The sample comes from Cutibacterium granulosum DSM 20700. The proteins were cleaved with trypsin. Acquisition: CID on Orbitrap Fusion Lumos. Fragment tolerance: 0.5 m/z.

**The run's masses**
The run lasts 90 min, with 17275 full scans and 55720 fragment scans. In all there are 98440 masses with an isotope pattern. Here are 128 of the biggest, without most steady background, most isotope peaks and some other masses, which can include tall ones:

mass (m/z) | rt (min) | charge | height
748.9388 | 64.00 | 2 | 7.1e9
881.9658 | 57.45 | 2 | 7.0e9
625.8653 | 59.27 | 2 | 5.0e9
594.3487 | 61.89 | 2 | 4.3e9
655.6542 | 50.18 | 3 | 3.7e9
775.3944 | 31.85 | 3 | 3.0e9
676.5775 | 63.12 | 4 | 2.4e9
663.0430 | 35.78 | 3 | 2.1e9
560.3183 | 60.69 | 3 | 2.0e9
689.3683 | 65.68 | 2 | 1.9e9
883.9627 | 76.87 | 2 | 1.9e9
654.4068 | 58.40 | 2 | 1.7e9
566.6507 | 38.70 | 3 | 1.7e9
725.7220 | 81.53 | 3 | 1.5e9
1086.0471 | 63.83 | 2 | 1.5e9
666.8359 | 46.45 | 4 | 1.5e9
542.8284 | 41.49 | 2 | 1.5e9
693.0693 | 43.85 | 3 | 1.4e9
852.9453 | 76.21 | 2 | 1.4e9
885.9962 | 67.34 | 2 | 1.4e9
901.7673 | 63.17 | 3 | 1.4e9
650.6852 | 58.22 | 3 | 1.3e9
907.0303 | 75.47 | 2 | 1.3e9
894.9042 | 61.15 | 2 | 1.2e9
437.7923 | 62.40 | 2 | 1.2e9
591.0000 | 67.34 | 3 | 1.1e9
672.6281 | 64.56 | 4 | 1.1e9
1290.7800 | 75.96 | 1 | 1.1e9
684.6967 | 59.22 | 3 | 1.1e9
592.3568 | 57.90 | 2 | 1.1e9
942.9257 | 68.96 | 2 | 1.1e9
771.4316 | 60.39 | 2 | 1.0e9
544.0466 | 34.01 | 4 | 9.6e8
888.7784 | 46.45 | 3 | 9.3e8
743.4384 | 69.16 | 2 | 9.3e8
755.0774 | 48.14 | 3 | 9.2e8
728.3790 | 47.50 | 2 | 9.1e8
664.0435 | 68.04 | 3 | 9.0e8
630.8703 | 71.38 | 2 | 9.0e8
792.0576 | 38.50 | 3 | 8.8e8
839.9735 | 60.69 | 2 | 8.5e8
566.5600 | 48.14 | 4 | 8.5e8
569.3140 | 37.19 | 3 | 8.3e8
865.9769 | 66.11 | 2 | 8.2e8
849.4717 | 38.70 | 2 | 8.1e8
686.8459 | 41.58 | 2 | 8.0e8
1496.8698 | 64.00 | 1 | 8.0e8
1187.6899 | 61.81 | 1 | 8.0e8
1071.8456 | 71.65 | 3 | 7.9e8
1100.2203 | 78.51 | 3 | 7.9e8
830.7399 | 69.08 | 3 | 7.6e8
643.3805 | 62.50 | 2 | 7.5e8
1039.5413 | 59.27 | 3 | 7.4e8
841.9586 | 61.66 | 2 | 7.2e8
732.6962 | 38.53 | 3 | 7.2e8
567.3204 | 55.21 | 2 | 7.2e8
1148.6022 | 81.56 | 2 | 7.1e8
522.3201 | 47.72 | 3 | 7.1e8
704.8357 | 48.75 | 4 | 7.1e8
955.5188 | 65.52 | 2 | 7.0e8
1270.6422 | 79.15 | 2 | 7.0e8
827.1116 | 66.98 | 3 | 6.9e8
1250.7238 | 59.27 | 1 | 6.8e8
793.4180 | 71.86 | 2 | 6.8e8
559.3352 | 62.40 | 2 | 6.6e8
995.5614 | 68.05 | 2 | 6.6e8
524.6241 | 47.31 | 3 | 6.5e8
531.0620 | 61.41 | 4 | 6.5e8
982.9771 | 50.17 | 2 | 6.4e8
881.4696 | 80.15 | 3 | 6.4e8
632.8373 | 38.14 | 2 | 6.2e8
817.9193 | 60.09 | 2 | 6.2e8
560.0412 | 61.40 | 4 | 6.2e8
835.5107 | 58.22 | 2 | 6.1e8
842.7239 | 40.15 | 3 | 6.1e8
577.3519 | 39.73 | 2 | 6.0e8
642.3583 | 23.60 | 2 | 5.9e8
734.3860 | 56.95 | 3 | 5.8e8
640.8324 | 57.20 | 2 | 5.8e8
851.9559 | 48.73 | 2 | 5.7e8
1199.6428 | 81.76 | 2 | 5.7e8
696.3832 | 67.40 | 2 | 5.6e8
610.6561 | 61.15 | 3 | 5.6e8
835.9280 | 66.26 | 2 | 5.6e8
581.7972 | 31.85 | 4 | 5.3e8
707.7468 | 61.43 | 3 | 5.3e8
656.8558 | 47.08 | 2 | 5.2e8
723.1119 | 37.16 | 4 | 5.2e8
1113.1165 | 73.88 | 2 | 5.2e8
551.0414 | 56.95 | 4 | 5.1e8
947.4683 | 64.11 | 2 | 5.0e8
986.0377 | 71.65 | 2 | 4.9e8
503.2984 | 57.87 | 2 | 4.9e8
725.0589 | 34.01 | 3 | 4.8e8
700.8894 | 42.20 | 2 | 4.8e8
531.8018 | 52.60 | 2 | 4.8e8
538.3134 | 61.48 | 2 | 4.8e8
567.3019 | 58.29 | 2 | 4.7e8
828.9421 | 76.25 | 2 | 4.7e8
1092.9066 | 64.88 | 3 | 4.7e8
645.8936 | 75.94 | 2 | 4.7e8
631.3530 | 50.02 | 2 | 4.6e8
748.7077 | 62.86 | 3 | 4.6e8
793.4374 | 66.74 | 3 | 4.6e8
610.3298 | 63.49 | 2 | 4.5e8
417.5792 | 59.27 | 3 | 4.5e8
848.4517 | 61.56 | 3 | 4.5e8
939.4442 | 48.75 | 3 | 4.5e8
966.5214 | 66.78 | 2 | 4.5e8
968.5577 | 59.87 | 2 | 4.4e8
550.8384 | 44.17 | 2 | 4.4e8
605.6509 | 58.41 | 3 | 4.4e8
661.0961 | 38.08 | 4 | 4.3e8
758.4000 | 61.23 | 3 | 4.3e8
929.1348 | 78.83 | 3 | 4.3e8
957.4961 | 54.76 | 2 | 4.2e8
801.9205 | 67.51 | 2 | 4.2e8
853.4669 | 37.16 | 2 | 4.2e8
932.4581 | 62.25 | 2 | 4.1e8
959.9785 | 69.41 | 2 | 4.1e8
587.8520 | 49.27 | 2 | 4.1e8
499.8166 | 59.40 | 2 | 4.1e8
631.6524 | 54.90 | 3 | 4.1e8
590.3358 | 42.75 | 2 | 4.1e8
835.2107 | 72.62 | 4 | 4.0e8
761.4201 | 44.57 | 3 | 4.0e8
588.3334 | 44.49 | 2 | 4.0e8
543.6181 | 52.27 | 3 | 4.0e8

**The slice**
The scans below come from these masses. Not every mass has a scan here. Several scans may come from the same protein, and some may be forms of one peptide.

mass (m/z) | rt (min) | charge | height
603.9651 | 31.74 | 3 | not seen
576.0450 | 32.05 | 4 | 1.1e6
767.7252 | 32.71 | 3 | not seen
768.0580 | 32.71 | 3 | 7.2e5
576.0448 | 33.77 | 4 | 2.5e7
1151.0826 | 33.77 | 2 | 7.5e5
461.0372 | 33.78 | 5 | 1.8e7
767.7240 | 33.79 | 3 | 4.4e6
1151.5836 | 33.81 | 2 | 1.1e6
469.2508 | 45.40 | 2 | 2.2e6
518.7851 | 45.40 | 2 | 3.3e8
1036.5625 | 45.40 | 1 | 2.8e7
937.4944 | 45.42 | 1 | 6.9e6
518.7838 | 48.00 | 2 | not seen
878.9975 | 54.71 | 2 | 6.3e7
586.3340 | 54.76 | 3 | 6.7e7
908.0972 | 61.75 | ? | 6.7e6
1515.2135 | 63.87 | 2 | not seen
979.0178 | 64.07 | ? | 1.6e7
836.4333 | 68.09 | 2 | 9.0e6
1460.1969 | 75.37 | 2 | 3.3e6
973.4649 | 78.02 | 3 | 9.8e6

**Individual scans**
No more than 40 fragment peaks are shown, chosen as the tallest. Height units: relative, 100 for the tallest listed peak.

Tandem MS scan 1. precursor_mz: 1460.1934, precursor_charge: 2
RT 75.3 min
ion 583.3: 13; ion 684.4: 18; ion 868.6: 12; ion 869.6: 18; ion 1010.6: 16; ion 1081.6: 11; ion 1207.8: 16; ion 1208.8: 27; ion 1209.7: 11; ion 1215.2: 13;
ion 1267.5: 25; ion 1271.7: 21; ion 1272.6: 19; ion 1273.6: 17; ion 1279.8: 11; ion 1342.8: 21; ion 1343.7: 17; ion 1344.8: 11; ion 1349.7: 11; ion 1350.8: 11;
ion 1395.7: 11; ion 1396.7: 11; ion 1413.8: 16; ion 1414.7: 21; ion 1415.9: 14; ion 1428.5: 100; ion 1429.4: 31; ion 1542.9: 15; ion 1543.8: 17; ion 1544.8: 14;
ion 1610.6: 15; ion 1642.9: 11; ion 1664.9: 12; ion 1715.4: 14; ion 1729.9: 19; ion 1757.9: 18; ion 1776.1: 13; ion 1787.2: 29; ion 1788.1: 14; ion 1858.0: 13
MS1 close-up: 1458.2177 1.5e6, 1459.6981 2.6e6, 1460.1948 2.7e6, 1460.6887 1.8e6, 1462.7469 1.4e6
Matched peaks: y5 at 583.3 | y6 at 684.4 | y8 at 868.6 | y10 at 1010.6 | y13 at 1271.7 | y14 at 1342.8 | y15 at 1413.8 | y16 at 1542.9 | y15-18 at 1395.7 | y15-17 at 1396.7 | y13 iso1 at 1272.6 | y14 iso1 at 1343.7 | y16 iso1 at 1543.8
Peptide matches:
1) SLADAAWAEFQSVEAAGGM[Oxidation]AAALTGDHVR at M+1 (prob. 75%)

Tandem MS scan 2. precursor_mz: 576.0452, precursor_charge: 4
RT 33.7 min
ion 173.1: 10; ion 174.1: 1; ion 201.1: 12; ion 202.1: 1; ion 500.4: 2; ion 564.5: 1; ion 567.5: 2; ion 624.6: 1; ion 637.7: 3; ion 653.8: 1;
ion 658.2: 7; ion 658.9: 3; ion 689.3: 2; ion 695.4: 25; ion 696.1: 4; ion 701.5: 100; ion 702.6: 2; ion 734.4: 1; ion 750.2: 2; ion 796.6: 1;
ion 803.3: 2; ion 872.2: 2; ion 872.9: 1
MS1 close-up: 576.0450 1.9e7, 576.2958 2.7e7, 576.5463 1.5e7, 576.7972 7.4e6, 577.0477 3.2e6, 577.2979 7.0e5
Matched peaks: y11^2 at 637.7 | y12^2 at 701.5 | y15^2 at 872.2 | b2 at 201.1 | b13^2 at 696.1 | a2 at 173.1
Peptide matches:
1) TVETKPFPQGAPHNGLEWHR (prob. 90%)

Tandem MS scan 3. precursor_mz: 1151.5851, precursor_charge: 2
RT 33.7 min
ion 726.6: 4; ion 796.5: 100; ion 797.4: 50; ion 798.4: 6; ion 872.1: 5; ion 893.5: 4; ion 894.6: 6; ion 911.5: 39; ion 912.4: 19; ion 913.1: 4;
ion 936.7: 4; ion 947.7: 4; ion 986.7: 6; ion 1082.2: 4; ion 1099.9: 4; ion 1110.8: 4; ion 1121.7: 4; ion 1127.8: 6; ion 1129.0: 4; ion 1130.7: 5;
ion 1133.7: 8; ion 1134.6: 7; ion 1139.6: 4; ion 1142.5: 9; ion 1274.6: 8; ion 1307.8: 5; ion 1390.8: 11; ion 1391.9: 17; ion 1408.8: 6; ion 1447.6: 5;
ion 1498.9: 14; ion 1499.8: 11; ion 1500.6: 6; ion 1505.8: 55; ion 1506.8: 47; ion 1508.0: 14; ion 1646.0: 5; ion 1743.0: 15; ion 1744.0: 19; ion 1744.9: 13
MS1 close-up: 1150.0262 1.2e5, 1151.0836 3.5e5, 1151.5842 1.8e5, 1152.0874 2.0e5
Matched peaks: y11 at 1274.6 | y15 at 1744.0 | y16^2 at 936.7 | b13 at 1390.8 | b14 at 1505.8 | b11-17 at 1139.6 | prec-18^2 at 1142.5 | b14 iso1 at 1506.8 | y15 iso1 at 1744.9
Peptide matches:
1) TVETKPFPQGAPHN[Deamidated]GLEWHR (prob. 60%)
2) TVETKPFPQGAPHNGLEWHR at M+1 (prob. 20%)

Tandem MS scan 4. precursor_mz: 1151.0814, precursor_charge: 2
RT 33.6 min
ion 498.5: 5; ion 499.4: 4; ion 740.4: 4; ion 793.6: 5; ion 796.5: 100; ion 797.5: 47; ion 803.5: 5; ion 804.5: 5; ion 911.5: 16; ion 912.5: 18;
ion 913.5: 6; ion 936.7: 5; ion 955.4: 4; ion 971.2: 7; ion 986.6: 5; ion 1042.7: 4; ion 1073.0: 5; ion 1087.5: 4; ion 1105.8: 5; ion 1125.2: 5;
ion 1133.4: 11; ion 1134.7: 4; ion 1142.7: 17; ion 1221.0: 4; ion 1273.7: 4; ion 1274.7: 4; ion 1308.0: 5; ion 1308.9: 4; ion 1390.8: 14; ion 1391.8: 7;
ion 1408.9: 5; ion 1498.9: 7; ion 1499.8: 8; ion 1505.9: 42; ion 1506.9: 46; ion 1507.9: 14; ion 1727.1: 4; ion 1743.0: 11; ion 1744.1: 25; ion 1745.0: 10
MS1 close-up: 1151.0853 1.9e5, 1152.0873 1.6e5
Matched peaks: y3 at 498.5 | y5 at 740.4 | y6 at 797.5 | y7 at 911.5 | y11 at 1273.7 | y13 at 1498.9 | y15 at 1743.0 | b7 at 803.5 | b13 at 1390.8 | y11 iso1 at 1274.7 | b13 iso1 at 1391.8 | y13 iso1 at 1499.8
Peptide matches:
1) TVETKPFPQGAPHNGLEWHR (prob. 90%)

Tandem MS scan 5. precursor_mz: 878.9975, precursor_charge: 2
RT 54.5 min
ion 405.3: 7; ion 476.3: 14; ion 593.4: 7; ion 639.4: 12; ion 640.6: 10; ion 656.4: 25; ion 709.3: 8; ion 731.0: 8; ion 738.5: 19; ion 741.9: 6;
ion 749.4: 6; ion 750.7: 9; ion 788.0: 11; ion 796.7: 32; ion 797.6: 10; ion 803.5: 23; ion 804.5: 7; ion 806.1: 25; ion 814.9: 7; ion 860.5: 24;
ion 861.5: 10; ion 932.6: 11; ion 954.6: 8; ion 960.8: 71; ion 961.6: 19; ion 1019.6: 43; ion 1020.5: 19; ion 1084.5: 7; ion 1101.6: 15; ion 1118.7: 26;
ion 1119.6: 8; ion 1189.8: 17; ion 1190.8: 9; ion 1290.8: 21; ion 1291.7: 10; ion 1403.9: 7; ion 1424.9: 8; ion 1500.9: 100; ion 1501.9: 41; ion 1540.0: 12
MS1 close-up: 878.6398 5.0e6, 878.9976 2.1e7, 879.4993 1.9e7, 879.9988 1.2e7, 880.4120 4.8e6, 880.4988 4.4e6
Matched peaks: y6 at 656.4 | y7 at 803.5 | y8 at 932.6 | y9 at 1019.6 | y10 at 1118.7 | y11 at 1189.8 | y12 at 1290.8 | y13 at 1403.9 | y14 at 1500.9 | y15^2 at 814.9 | b6 at 639.4 | b7 at 738.5 | b9 at 954.6 | b13 at 1424.9 | b14 at 1540.0 | y14-18^2 at 741.9 | b15^2 or y15-18^2 at 806.1 | b10 or y10-17 at 1101.6 | y7 iso1 at 804.5 | y9 iso1 at 1020.5 | y10 iso1 at 1119.6 | y11 iso1 at 1190.8 | y12 iso1 at 1291.7 | y14 iso1 at 1501.9
Peptide matches:
1) KQPITAVSEFPLLDAK (prob. 99%)

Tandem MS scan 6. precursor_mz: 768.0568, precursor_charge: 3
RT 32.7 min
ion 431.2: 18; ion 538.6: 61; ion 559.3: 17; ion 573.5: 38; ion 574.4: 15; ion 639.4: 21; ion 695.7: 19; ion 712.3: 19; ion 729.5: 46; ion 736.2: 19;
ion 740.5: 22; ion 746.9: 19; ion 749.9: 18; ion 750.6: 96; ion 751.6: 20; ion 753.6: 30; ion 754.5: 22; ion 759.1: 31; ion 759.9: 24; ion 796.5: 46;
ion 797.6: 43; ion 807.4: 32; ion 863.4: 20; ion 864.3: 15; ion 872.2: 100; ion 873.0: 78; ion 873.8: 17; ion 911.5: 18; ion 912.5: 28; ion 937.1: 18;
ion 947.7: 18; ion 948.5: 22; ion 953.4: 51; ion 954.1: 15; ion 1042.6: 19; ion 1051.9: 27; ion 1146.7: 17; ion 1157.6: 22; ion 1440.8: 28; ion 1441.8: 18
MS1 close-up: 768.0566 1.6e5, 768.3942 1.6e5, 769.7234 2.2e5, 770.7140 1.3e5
Matched peaks: y5 at 740.5 | y7 at 912.5 | y9 at 1146.7 | y13^2 at 750.6 | y15^2 at 872.2 | y18^2 at 1051.9 | b4 at 431.2 | b5 at 559.3 | b14^2 at 753.6 | y18-18^2 at 1042.6 | b6-17 at 639.4
Peptide matches:
1) TVETKPFPQGAPHN[Deamidated]GLEWHR (prob. 70%)
2) TVETKPFPQGAPHNGLEWHR at M+1 (prob. 10%)

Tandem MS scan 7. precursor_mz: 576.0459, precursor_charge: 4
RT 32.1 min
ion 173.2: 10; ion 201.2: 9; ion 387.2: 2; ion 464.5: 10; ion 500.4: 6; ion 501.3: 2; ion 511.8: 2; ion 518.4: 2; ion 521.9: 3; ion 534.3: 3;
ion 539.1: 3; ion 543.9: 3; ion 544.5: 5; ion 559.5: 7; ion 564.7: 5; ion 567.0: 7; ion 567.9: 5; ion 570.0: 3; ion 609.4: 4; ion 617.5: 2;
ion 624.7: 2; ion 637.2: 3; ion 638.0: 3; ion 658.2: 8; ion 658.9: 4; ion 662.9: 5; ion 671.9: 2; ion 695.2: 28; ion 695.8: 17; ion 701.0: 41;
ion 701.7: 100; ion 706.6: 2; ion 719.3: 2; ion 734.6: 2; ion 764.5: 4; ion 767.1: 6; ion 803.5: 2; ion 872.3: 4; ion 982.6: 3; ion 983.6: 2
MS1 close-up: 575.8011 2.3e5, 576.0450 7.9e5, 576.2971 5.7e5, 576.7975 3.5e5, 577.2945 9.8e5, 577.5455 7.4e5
The same precursor as scan 2, but 2 min earlier. Recurring here: that scan's b2, b13^2 and y12^2.
Matched peaks: y12^2 at 701.7 | b2 at 201.2 | b5 at 559.5 | b7 at 803.5 | b13^2 at 695.8 | b13^3 at 464.5 | a2 at 173.2 | y17^3 or b18-18^3 at 658.2
Peptide matches:
1) TVETKPFPQGAPHNGLEWHR (prob. 90%)

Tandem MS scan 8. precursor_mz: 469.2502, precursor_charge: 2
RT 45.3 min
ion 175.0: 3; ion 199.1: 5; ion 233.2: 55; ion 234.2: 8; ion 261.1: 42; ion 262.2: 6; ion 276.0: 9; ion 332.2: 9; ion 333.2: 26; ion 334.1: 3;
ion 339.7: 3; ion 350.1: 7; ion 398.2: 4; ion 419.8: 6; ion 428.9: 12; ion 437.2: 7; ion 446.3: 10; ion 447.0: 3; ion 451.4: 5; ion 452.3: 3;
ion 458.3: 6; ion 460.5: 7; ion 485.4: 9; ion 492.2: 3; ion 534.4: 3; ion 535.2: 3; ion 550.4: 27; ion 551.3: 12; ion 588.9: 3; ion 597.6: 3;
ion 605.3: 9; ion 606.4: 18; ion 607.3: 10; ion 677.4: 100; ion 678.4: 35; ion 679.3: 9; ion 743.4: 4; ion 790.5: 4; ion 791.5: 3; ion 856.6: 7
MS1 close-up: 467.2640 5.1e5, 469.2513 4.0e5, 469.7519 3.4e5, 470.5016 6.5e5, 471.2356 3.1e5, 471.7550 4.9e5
Matched peaks: y1 at 175.0 | y2 at 276.0 | y3 at 333.2 | y4 at 446.3 | y5 at 606.4 | y6 at 677.4 | y7 at 790.5 | b2 at 261.1 | b3 at 332.2 | b4 at 492.2 | b5 at 605.3 | a2 at 233.2 | y6 iso1 at 678.4
Peptide matches:
1) FLAC[Carbamidomethyl]LGTR (prob. 99%)

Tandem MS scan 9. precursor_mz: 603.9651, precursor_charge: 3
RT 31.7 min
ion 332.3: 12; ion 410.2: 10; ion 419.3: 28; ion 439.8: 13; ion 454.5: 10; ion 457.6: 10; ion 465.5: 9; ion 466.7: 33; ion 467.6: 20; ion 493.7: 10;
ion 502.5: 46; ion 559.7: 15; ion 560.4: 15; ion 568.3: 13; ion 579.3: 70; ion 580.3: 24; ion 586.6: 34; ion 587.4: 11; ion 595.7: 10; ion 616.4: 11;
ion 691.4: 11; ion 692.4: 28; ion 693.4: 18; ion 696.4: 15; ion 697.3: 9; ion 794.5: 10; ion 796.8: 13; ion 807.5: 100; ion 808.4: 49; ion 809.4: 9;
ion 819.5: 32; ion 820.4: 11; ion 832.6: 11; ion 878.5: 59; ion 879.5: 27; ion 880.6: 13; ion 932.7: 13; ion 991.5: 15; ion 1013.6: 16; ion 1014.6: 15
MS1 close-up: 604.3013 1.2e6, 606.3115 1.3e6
Matched peaks: y3 at 332.3 | y4 at 419.3 | y5 at 579.3 | y6 at 692.4 | y7 at 807.5 | y8 at 878.5 | y8^2 at 439.8 | y9 at 991.5 | b7 at 691.4 | b8 at 819.5 | b8^2 at 410.2 | b9^2 at 466.7 | b10^2 at 502.5 | b12^2 at 616.4 | b13^2 at 696.4 | b16^2 at 832.6 | b15^2 or y15^2 at 796.8 | y5 iso1 at 580.3 | y7 iso1 at 808.4 | b8 iso1 at 820.4 | y8 iso1 at 879.5
Peptide matches:
1) AFKESGAQIADLC[Carbamidomethyl]SNAK (prob. 99%)

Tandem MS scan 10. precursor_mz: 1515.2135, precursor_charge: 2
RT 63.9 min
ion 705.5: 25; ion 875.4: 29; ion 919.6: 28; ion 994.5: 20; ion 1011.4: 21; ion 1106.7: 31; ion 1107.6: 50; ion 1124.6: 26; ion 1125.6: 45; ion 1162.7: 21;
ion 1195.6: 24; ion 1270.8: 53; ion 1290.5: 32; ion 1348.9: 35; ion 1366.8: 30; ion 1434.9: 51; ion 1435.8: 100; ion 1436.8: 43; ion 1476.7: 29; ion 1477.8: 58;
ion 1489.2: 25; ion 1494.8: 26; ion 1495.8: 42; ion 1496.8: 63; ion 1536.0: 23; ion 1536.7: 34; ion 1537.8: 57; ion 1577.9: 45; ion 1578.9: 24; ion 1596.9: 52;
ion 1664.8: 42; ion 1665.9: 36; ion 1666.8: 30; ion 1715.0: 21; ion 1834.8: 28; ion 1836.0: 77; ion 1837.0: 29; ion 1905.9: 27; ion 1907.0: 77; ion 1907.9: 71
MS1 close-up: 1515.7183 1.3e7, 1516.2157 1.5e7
Matched peaks: y9 at 919.6 | y13 at 1434.9 | y15 at 1664.8 | y17 at 1834.8 | y18 at 1905.9 | y25^2 at 1348.9 | b9 at 1011.4 | b10 at 1124.6 | b11 at 1195.6 | b14 at 1494.8 | y21-18^2 at 1162.7 | b9-17 at 994.5 | b14-18 at 1476.7 | y15 iso1 at 1665.9
Peptide matches:
1) EGFSAPVWHIAGLETPEC[Carbamidomethyl]EGGTTEEVVK (prob. 90%)

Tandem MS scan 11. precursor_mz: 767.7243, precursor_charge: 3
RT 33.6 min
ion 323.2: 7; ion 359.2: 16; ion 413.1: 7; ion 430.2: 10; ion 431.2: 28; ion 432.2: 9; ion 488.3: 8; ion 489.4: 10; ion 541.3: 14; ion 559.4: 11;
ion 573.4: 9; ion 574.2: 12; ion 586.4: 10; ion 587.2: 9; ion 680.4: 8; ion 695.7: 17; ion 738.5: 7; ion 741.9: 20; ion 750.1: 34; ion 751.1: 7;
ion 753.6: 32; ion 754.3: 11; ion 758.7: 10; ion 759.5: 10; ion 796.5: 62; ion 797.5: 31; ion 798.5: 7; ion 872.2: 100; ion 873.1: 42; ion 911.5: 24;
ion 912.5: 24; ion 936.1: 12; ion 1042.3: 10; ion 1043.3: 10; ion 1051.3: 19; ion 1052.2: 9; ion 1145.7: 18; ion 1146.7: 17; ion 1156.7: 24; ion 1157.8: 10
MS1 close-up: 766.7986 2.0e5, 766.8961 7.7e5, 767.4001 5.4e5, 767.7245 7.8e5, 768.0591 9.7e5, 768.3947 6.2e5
Matched peaks: y6 at 797.5 | y7 at 911.5 | y9 at 1145.7 | y9^2 at 573.4 | y13^2 at 750.1 | y15^2 at 872.2 | y16^2 at 936.1 | y18^2 at 1051.3 | b4 at 431.2 | b5 at 559.4 | b11 at 1156.7 | y18-18^2 at 1042.3 | b5-18 at 541.3 | b4 iso1 at 432.2 | y6 iso1 at 798.5 | b11 iso1 at 1157.8
Peptide matches:
1) TVETKPFPQGAPHNGLEWHR (prob. 90%)

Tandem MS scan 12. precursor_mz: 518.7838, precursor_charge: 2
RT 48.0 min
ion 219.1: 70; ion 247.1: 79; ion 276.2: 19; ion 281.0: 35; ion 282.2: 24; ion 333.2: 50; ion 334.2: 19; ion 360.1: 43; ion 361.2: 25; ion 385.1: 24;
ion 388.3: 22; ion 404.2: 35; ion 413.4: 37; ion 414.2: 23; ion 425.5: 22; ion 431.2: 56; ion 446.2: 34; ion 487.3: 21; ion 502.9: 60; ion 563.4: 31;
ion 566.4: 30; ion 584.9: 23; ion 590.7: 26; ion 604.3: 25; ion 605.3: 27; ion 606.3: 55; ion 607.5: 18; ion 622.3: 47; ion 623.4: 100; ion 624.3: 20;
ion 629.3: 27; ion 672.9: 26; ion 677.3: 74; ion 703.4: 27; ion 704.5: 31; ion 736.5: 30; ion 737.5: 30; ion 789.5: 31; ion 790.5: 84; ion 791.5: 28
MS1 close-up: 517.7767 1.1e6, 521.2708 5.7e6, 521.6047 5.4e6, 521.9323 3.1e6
Against scan 8, this peptide measures about 99.07 Da heavier. Recurring here: scan 8's y2, y3, y4, y5, y6 and y7. Shifted by that mass: that scan's b2 to 360.1 (b3 here), b3 to 431.2 (b4 here), b5 to 704.5 (b6 here).
Matched peaks: y2 at 276.2 | y3 at 333.2 | y4 at 446.2 | y5 at 606.3 | y6 at 677.3 | y7 at 790.5 | b2 at 247.1 | b3 at 360.1 | b4 at 431.2 | b6 at 704.5 | a2 at 219.1 | y5 iso1 at 607.5 | y7 iso1 at 791.5
Peptide matches:
1) VFLAC[Carbamidomethyl]LGTR (prob. 99%)

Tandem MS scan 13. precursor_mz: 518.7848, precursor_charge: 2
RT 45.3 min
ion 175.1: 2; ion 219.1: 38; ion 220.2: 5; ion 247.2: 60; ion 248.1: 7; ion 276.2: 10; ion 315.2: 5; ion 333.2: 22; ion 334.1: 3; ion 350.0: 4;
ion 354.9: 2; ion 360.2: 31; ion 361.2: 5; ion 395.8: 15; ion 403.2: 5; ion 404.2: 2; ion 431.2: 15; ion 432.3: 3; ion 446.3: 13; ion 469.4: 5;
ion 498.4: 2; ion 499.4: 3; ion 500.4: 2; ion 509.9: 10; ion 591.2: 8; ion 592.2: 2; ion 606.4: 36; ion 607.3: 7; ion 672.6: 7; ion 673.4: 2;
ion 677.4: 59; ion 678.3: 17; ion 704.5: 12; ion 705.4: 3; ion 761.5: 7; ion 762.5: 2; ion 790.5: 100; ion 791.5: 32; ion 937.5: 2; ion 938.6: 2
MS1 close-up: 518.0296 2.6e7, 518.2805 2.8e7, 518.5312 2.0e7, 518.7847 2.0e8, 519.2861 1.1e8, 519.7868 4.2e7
The same precursor as scan 12, but 3 min earlier. Shared peaks include scan 12's b4, b6, y2, y3, y4, y5, y6 and y7.
Matched peaks: y1 at 175.1 | y2 at 276.2 | y3 at 333.2 | y4 at 446.3 | y5 at 606.4 | y6 at 677.4 | y7 at 790.5 | y7^2 at 395.8 | y8 at 937.5 | y8^2 at 469.4 | b2 at 247.2 | b3 at 360.2 | b4 at 431.2 | b5 at 591.2 | b6 at 704.5 | b7 at 761.5 | y3-18 at 315.2 | a2 at 219.1 | a4 at 403.2 | prec-18^2 at 509.9 | b3 iso1 at 361.2 | b4 iso1 at 432.3 | b5 iso1 at 592.2 | y5 iso1 at 607.3 | y6 iso1 at 678.3 | b6 iso1 at 705.4 | b7 iso1 at 762.5 | y7 iso1 at 791.5
Peptide matches:
1) VFLAC[Carbamidomethyl]LGTR (prob. 99%)

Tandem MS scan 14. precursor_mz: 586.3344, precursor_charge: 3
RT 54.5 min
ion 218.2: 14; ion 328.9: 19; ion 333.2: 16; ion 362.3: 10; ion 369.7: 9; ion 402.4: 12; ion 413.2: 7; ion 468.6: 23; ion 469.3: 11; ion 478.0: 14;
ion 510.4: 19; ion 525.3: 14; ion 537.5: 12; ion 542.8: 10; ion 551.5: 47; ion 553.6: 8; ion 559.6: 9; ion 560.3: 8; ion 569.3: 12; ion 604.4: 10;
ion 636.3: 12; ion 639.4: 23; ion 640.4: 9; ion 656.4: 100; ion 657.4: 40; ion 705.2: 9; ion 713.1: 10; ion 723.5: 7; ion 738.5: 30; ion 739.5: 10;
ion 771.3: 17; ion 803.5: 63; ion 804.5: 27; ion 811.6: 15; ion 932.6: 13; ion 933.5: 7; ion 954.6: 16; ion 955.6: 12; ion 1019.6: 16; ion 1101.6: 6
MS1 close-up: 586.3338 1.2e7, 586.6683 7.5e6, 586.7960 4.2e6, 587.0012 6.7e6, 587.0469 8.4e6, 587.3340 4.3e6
The same neutral mass as scan 5, in a different charge state and at about the same time. The peaks in common include that scan's b6, b7, b9, y6, y7, y8 and y9.
Matched peaks: y2 at 218.2 | y3 at 333.2 | y6 at 656.4 | y6^2 at 328.9 | y7 at 803.5 | y7^2 at 402.4 | y8 at 932.6 | y9 at 1019.6 | y9^2 at 510.4 | b6 at 639.4 | b7 at 738.5 | b7^2 at 369.7 | b8^2 at 413.2 | b9 at 954.6 | b9^2 at 478.0 | b10 at 1101.6 | b10^2 at 551.5 | b13^2 at 713.1 | b6 iso1 at 640.4 | y6 iso1 at 657.4 | b7 iso1 at 739.5 | y7 iso1 at 804.5 | y8 iso1 at 933.5
Peptide matches:
1) KQPITAVSEFPLLDAK (prob. 99%)

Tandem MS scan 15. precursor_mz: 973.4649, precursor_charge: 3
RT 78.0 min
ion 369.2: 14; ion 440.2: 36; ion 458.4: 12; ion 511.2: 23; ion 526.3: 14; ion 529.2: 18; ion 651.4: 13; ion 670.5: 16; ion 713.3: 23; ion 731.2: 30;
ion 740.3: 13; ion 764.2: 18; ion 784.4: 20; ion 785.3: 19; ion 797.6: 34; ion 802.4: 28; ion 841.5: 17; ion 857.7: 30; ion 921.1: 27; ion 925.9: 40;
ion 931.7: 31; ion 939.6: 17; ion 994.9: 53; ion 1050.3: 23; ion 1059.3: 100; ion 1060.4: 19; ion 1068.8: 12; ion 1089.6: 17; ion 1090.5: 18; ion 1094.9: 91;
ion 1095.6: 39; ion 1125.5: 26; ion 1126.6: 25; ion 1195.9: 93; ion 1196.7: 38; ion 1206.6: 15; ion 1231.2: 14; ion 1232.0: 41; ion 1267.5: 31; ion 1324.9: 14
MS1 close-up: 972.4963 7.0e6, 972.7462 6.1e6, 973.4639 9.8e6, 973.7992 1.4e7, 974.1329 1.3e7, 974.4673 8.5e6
Matched peaks: y4 at 526.3 | y9 at 939.6 | y16^2 at 764.2 | y19^2 at 921.1 | y20^2 at 994.9 | y21^2 at 1059.3 | y22^2 at 1094.9 | y23^2 at 1195.9 | y24^2 at 1231.2 | b5 at 458.4 | b6 at 529.2 | b7 at 731.2 | b8 at 802.4 | b9 at 931.7 | b11 at 1206.6 | b4-18 at 369.2 | b5-18 at 440.2 | b6-18 at 511.2 | b7-18 at 713.3 | b8-18 at 784.4 | y7 or y23^3 at 797.6
Peptide matches:
1) SLADAAW[Oxidation]AEFQSVEAAGGMAAALTGDHVR (prob. 90%)

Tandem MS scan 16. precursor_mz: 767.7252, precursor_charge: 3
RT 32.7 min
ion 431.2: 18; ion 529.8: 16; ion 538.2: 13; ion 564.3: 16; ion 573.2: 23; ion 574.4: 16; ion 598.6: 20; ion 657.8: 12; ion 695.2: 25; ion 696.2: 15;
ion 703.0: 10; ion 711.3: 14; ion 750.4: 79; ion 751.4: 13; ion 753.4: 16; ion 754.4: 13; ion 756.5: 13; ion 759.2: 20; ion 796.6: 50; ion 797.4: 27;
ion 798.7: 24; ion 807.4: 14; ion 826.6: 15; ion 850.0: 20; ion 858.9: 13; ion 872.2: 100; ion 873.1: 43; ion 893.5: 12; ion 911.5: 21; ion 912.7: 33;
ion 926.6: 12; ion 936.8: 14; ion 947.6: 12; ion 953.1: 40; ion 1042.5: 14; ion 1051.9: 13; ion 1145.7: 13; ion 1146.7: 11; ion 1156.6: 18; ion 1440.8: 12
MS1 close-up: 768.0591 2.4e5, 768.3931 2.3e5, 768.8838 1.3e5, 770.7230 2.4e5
Same precursor as scan 11. The peaks in common include scan 11's b4, b11, y7, y9, y9^2 and y15^2.
Matched peaks: y7 at 911.5 | y9 at 1145.7 | y9^2 at 573.2 | y15^2 at 872.2 | b4 at 431.2 | b11 at 1156.6 | b14^2 at 753.4 | y7-18 or b17-18^2 at 893.5 | y9 iso1 at 1146.7
Peptide matches:
1) TVETKPFPQGAPHNGLEWHR (prob. 90%)

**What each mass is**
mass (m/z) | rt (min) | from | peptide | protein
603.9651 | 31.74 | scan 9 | AFKESGAQIADLC[Carbamidomethyl]SNAK | Methylmalonyl-CoA mutase small subunit (U1GBT3)
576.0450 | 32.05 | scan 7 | TVETKPFPQGAPHNGLEWHR | Methylmalonyl-CoA mutase small subunit (U1GBT3)
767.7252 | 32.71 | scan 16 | TVETKPFPQGAPHNGLEWHR | Methylmalonyl-CoA mutase small subunit (U1GBT3)
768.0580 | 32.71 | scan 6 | TVETKPFPQGAPHN[Deamidated]GLEWHR (uncertain) | Methylmalonyl-CoA mutase small subunit (U1GBT3), if the peptide is right
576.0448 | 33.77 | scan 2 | TVETKPFPQGAPHNGLEWHR | Methylmalonyl-CoA mutase small subunit (U1GBT3)
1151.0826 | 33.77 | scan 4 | TVETKPFPQGAPHNGLEWHR | Methylmalonyl-CoA mutase small subunit (U1GBT3)
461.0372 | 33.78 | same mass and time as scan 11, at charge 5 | TVETKPFPQGAPHNGLEWHR | Methylmalonyl-CoA mutase small subunit (U1GBT3)
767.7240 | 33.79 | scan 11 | TVETKPFPQGAPHNGLEWHR | Methylmalonyl-CoA mutase small subunit (U1GBT3)
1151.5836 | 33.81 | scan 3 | TVETKPFPQGAPHN[Deamidated]GLEWHR (uncertain) | Methylmalonyl-CoA mutase small subunit (U1GBT3), if the peptide is right
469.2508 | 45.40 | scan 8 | FLAC[Carbamidomethyl]LGTR | Methylmalonyl-CoA mutase small subunit (U1GBT3)
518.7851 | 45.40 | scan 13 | VFLAC[Carbamidomethyl]LGTR | Methylmalonyl-CoA mutase small subunit (U1GBT3)
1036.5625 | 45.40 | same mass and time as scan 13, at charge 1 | VFLAC[Carbamidomethyl]LGTR | Methylmalonyl-CoA mutase small subunit (U1GBT3)
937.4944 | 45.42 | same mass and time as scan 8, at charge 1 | FLAC[Carbamidomethyl]LGTR | Methylmalonyl-CoA mutase small subunit (U1GBT3)
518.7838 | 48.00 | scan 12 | VFLAC[Carbamidomethyl]LGTR | Methylmalonyl-CoA mutase small subunit (U1GBT3)
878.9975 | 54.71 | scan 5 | KQPITAVSEFPLLDAK | Methylmalonyl-CoA mutase small subunit (U1GBT3)
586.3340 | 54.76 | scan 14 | KQPITAVSEFPLLDAK | Methylmalonyl-CoA mutase small subunit (U1GBT3)
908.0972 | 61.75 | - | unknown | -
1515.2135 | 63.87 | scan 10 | EGFSAPVWHIAGLETPEC[Carbamidomethyl]EGGTTEEVVK | Methylmalonyl-CoA mutase small subunit (U1GBT3)
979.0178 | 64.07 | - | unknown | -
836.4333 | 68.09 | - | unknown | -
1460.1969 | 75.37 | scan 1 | SLADAAWAEFQSVEAAGGM[Oxidation]AAALTGDHVR at M+1 (uncertain) | Methylmalonyl-CoA mutase small subunit (U1GBT3), if the peptide is right
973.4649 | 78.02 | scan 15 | SLADAAW[Oxidation]AEFQSVEAAGGMAAALTGDHVR | Methylmalonyl-CoA mutase small subunit (U1GBT3)

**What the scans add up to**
- Scans 2, 4, 5, 7, 8, 9, 10, 11, 12, 13, 14, 15 and 16: 7 peptides of Methylmalonyl-CoA mutase small subunit (H641_07692, U1GBT3). These scans cover residues 408-436, 454-489, 510-518 and 525-569 of its 635 residues. Scans 1, 3 and 6 may belong here too.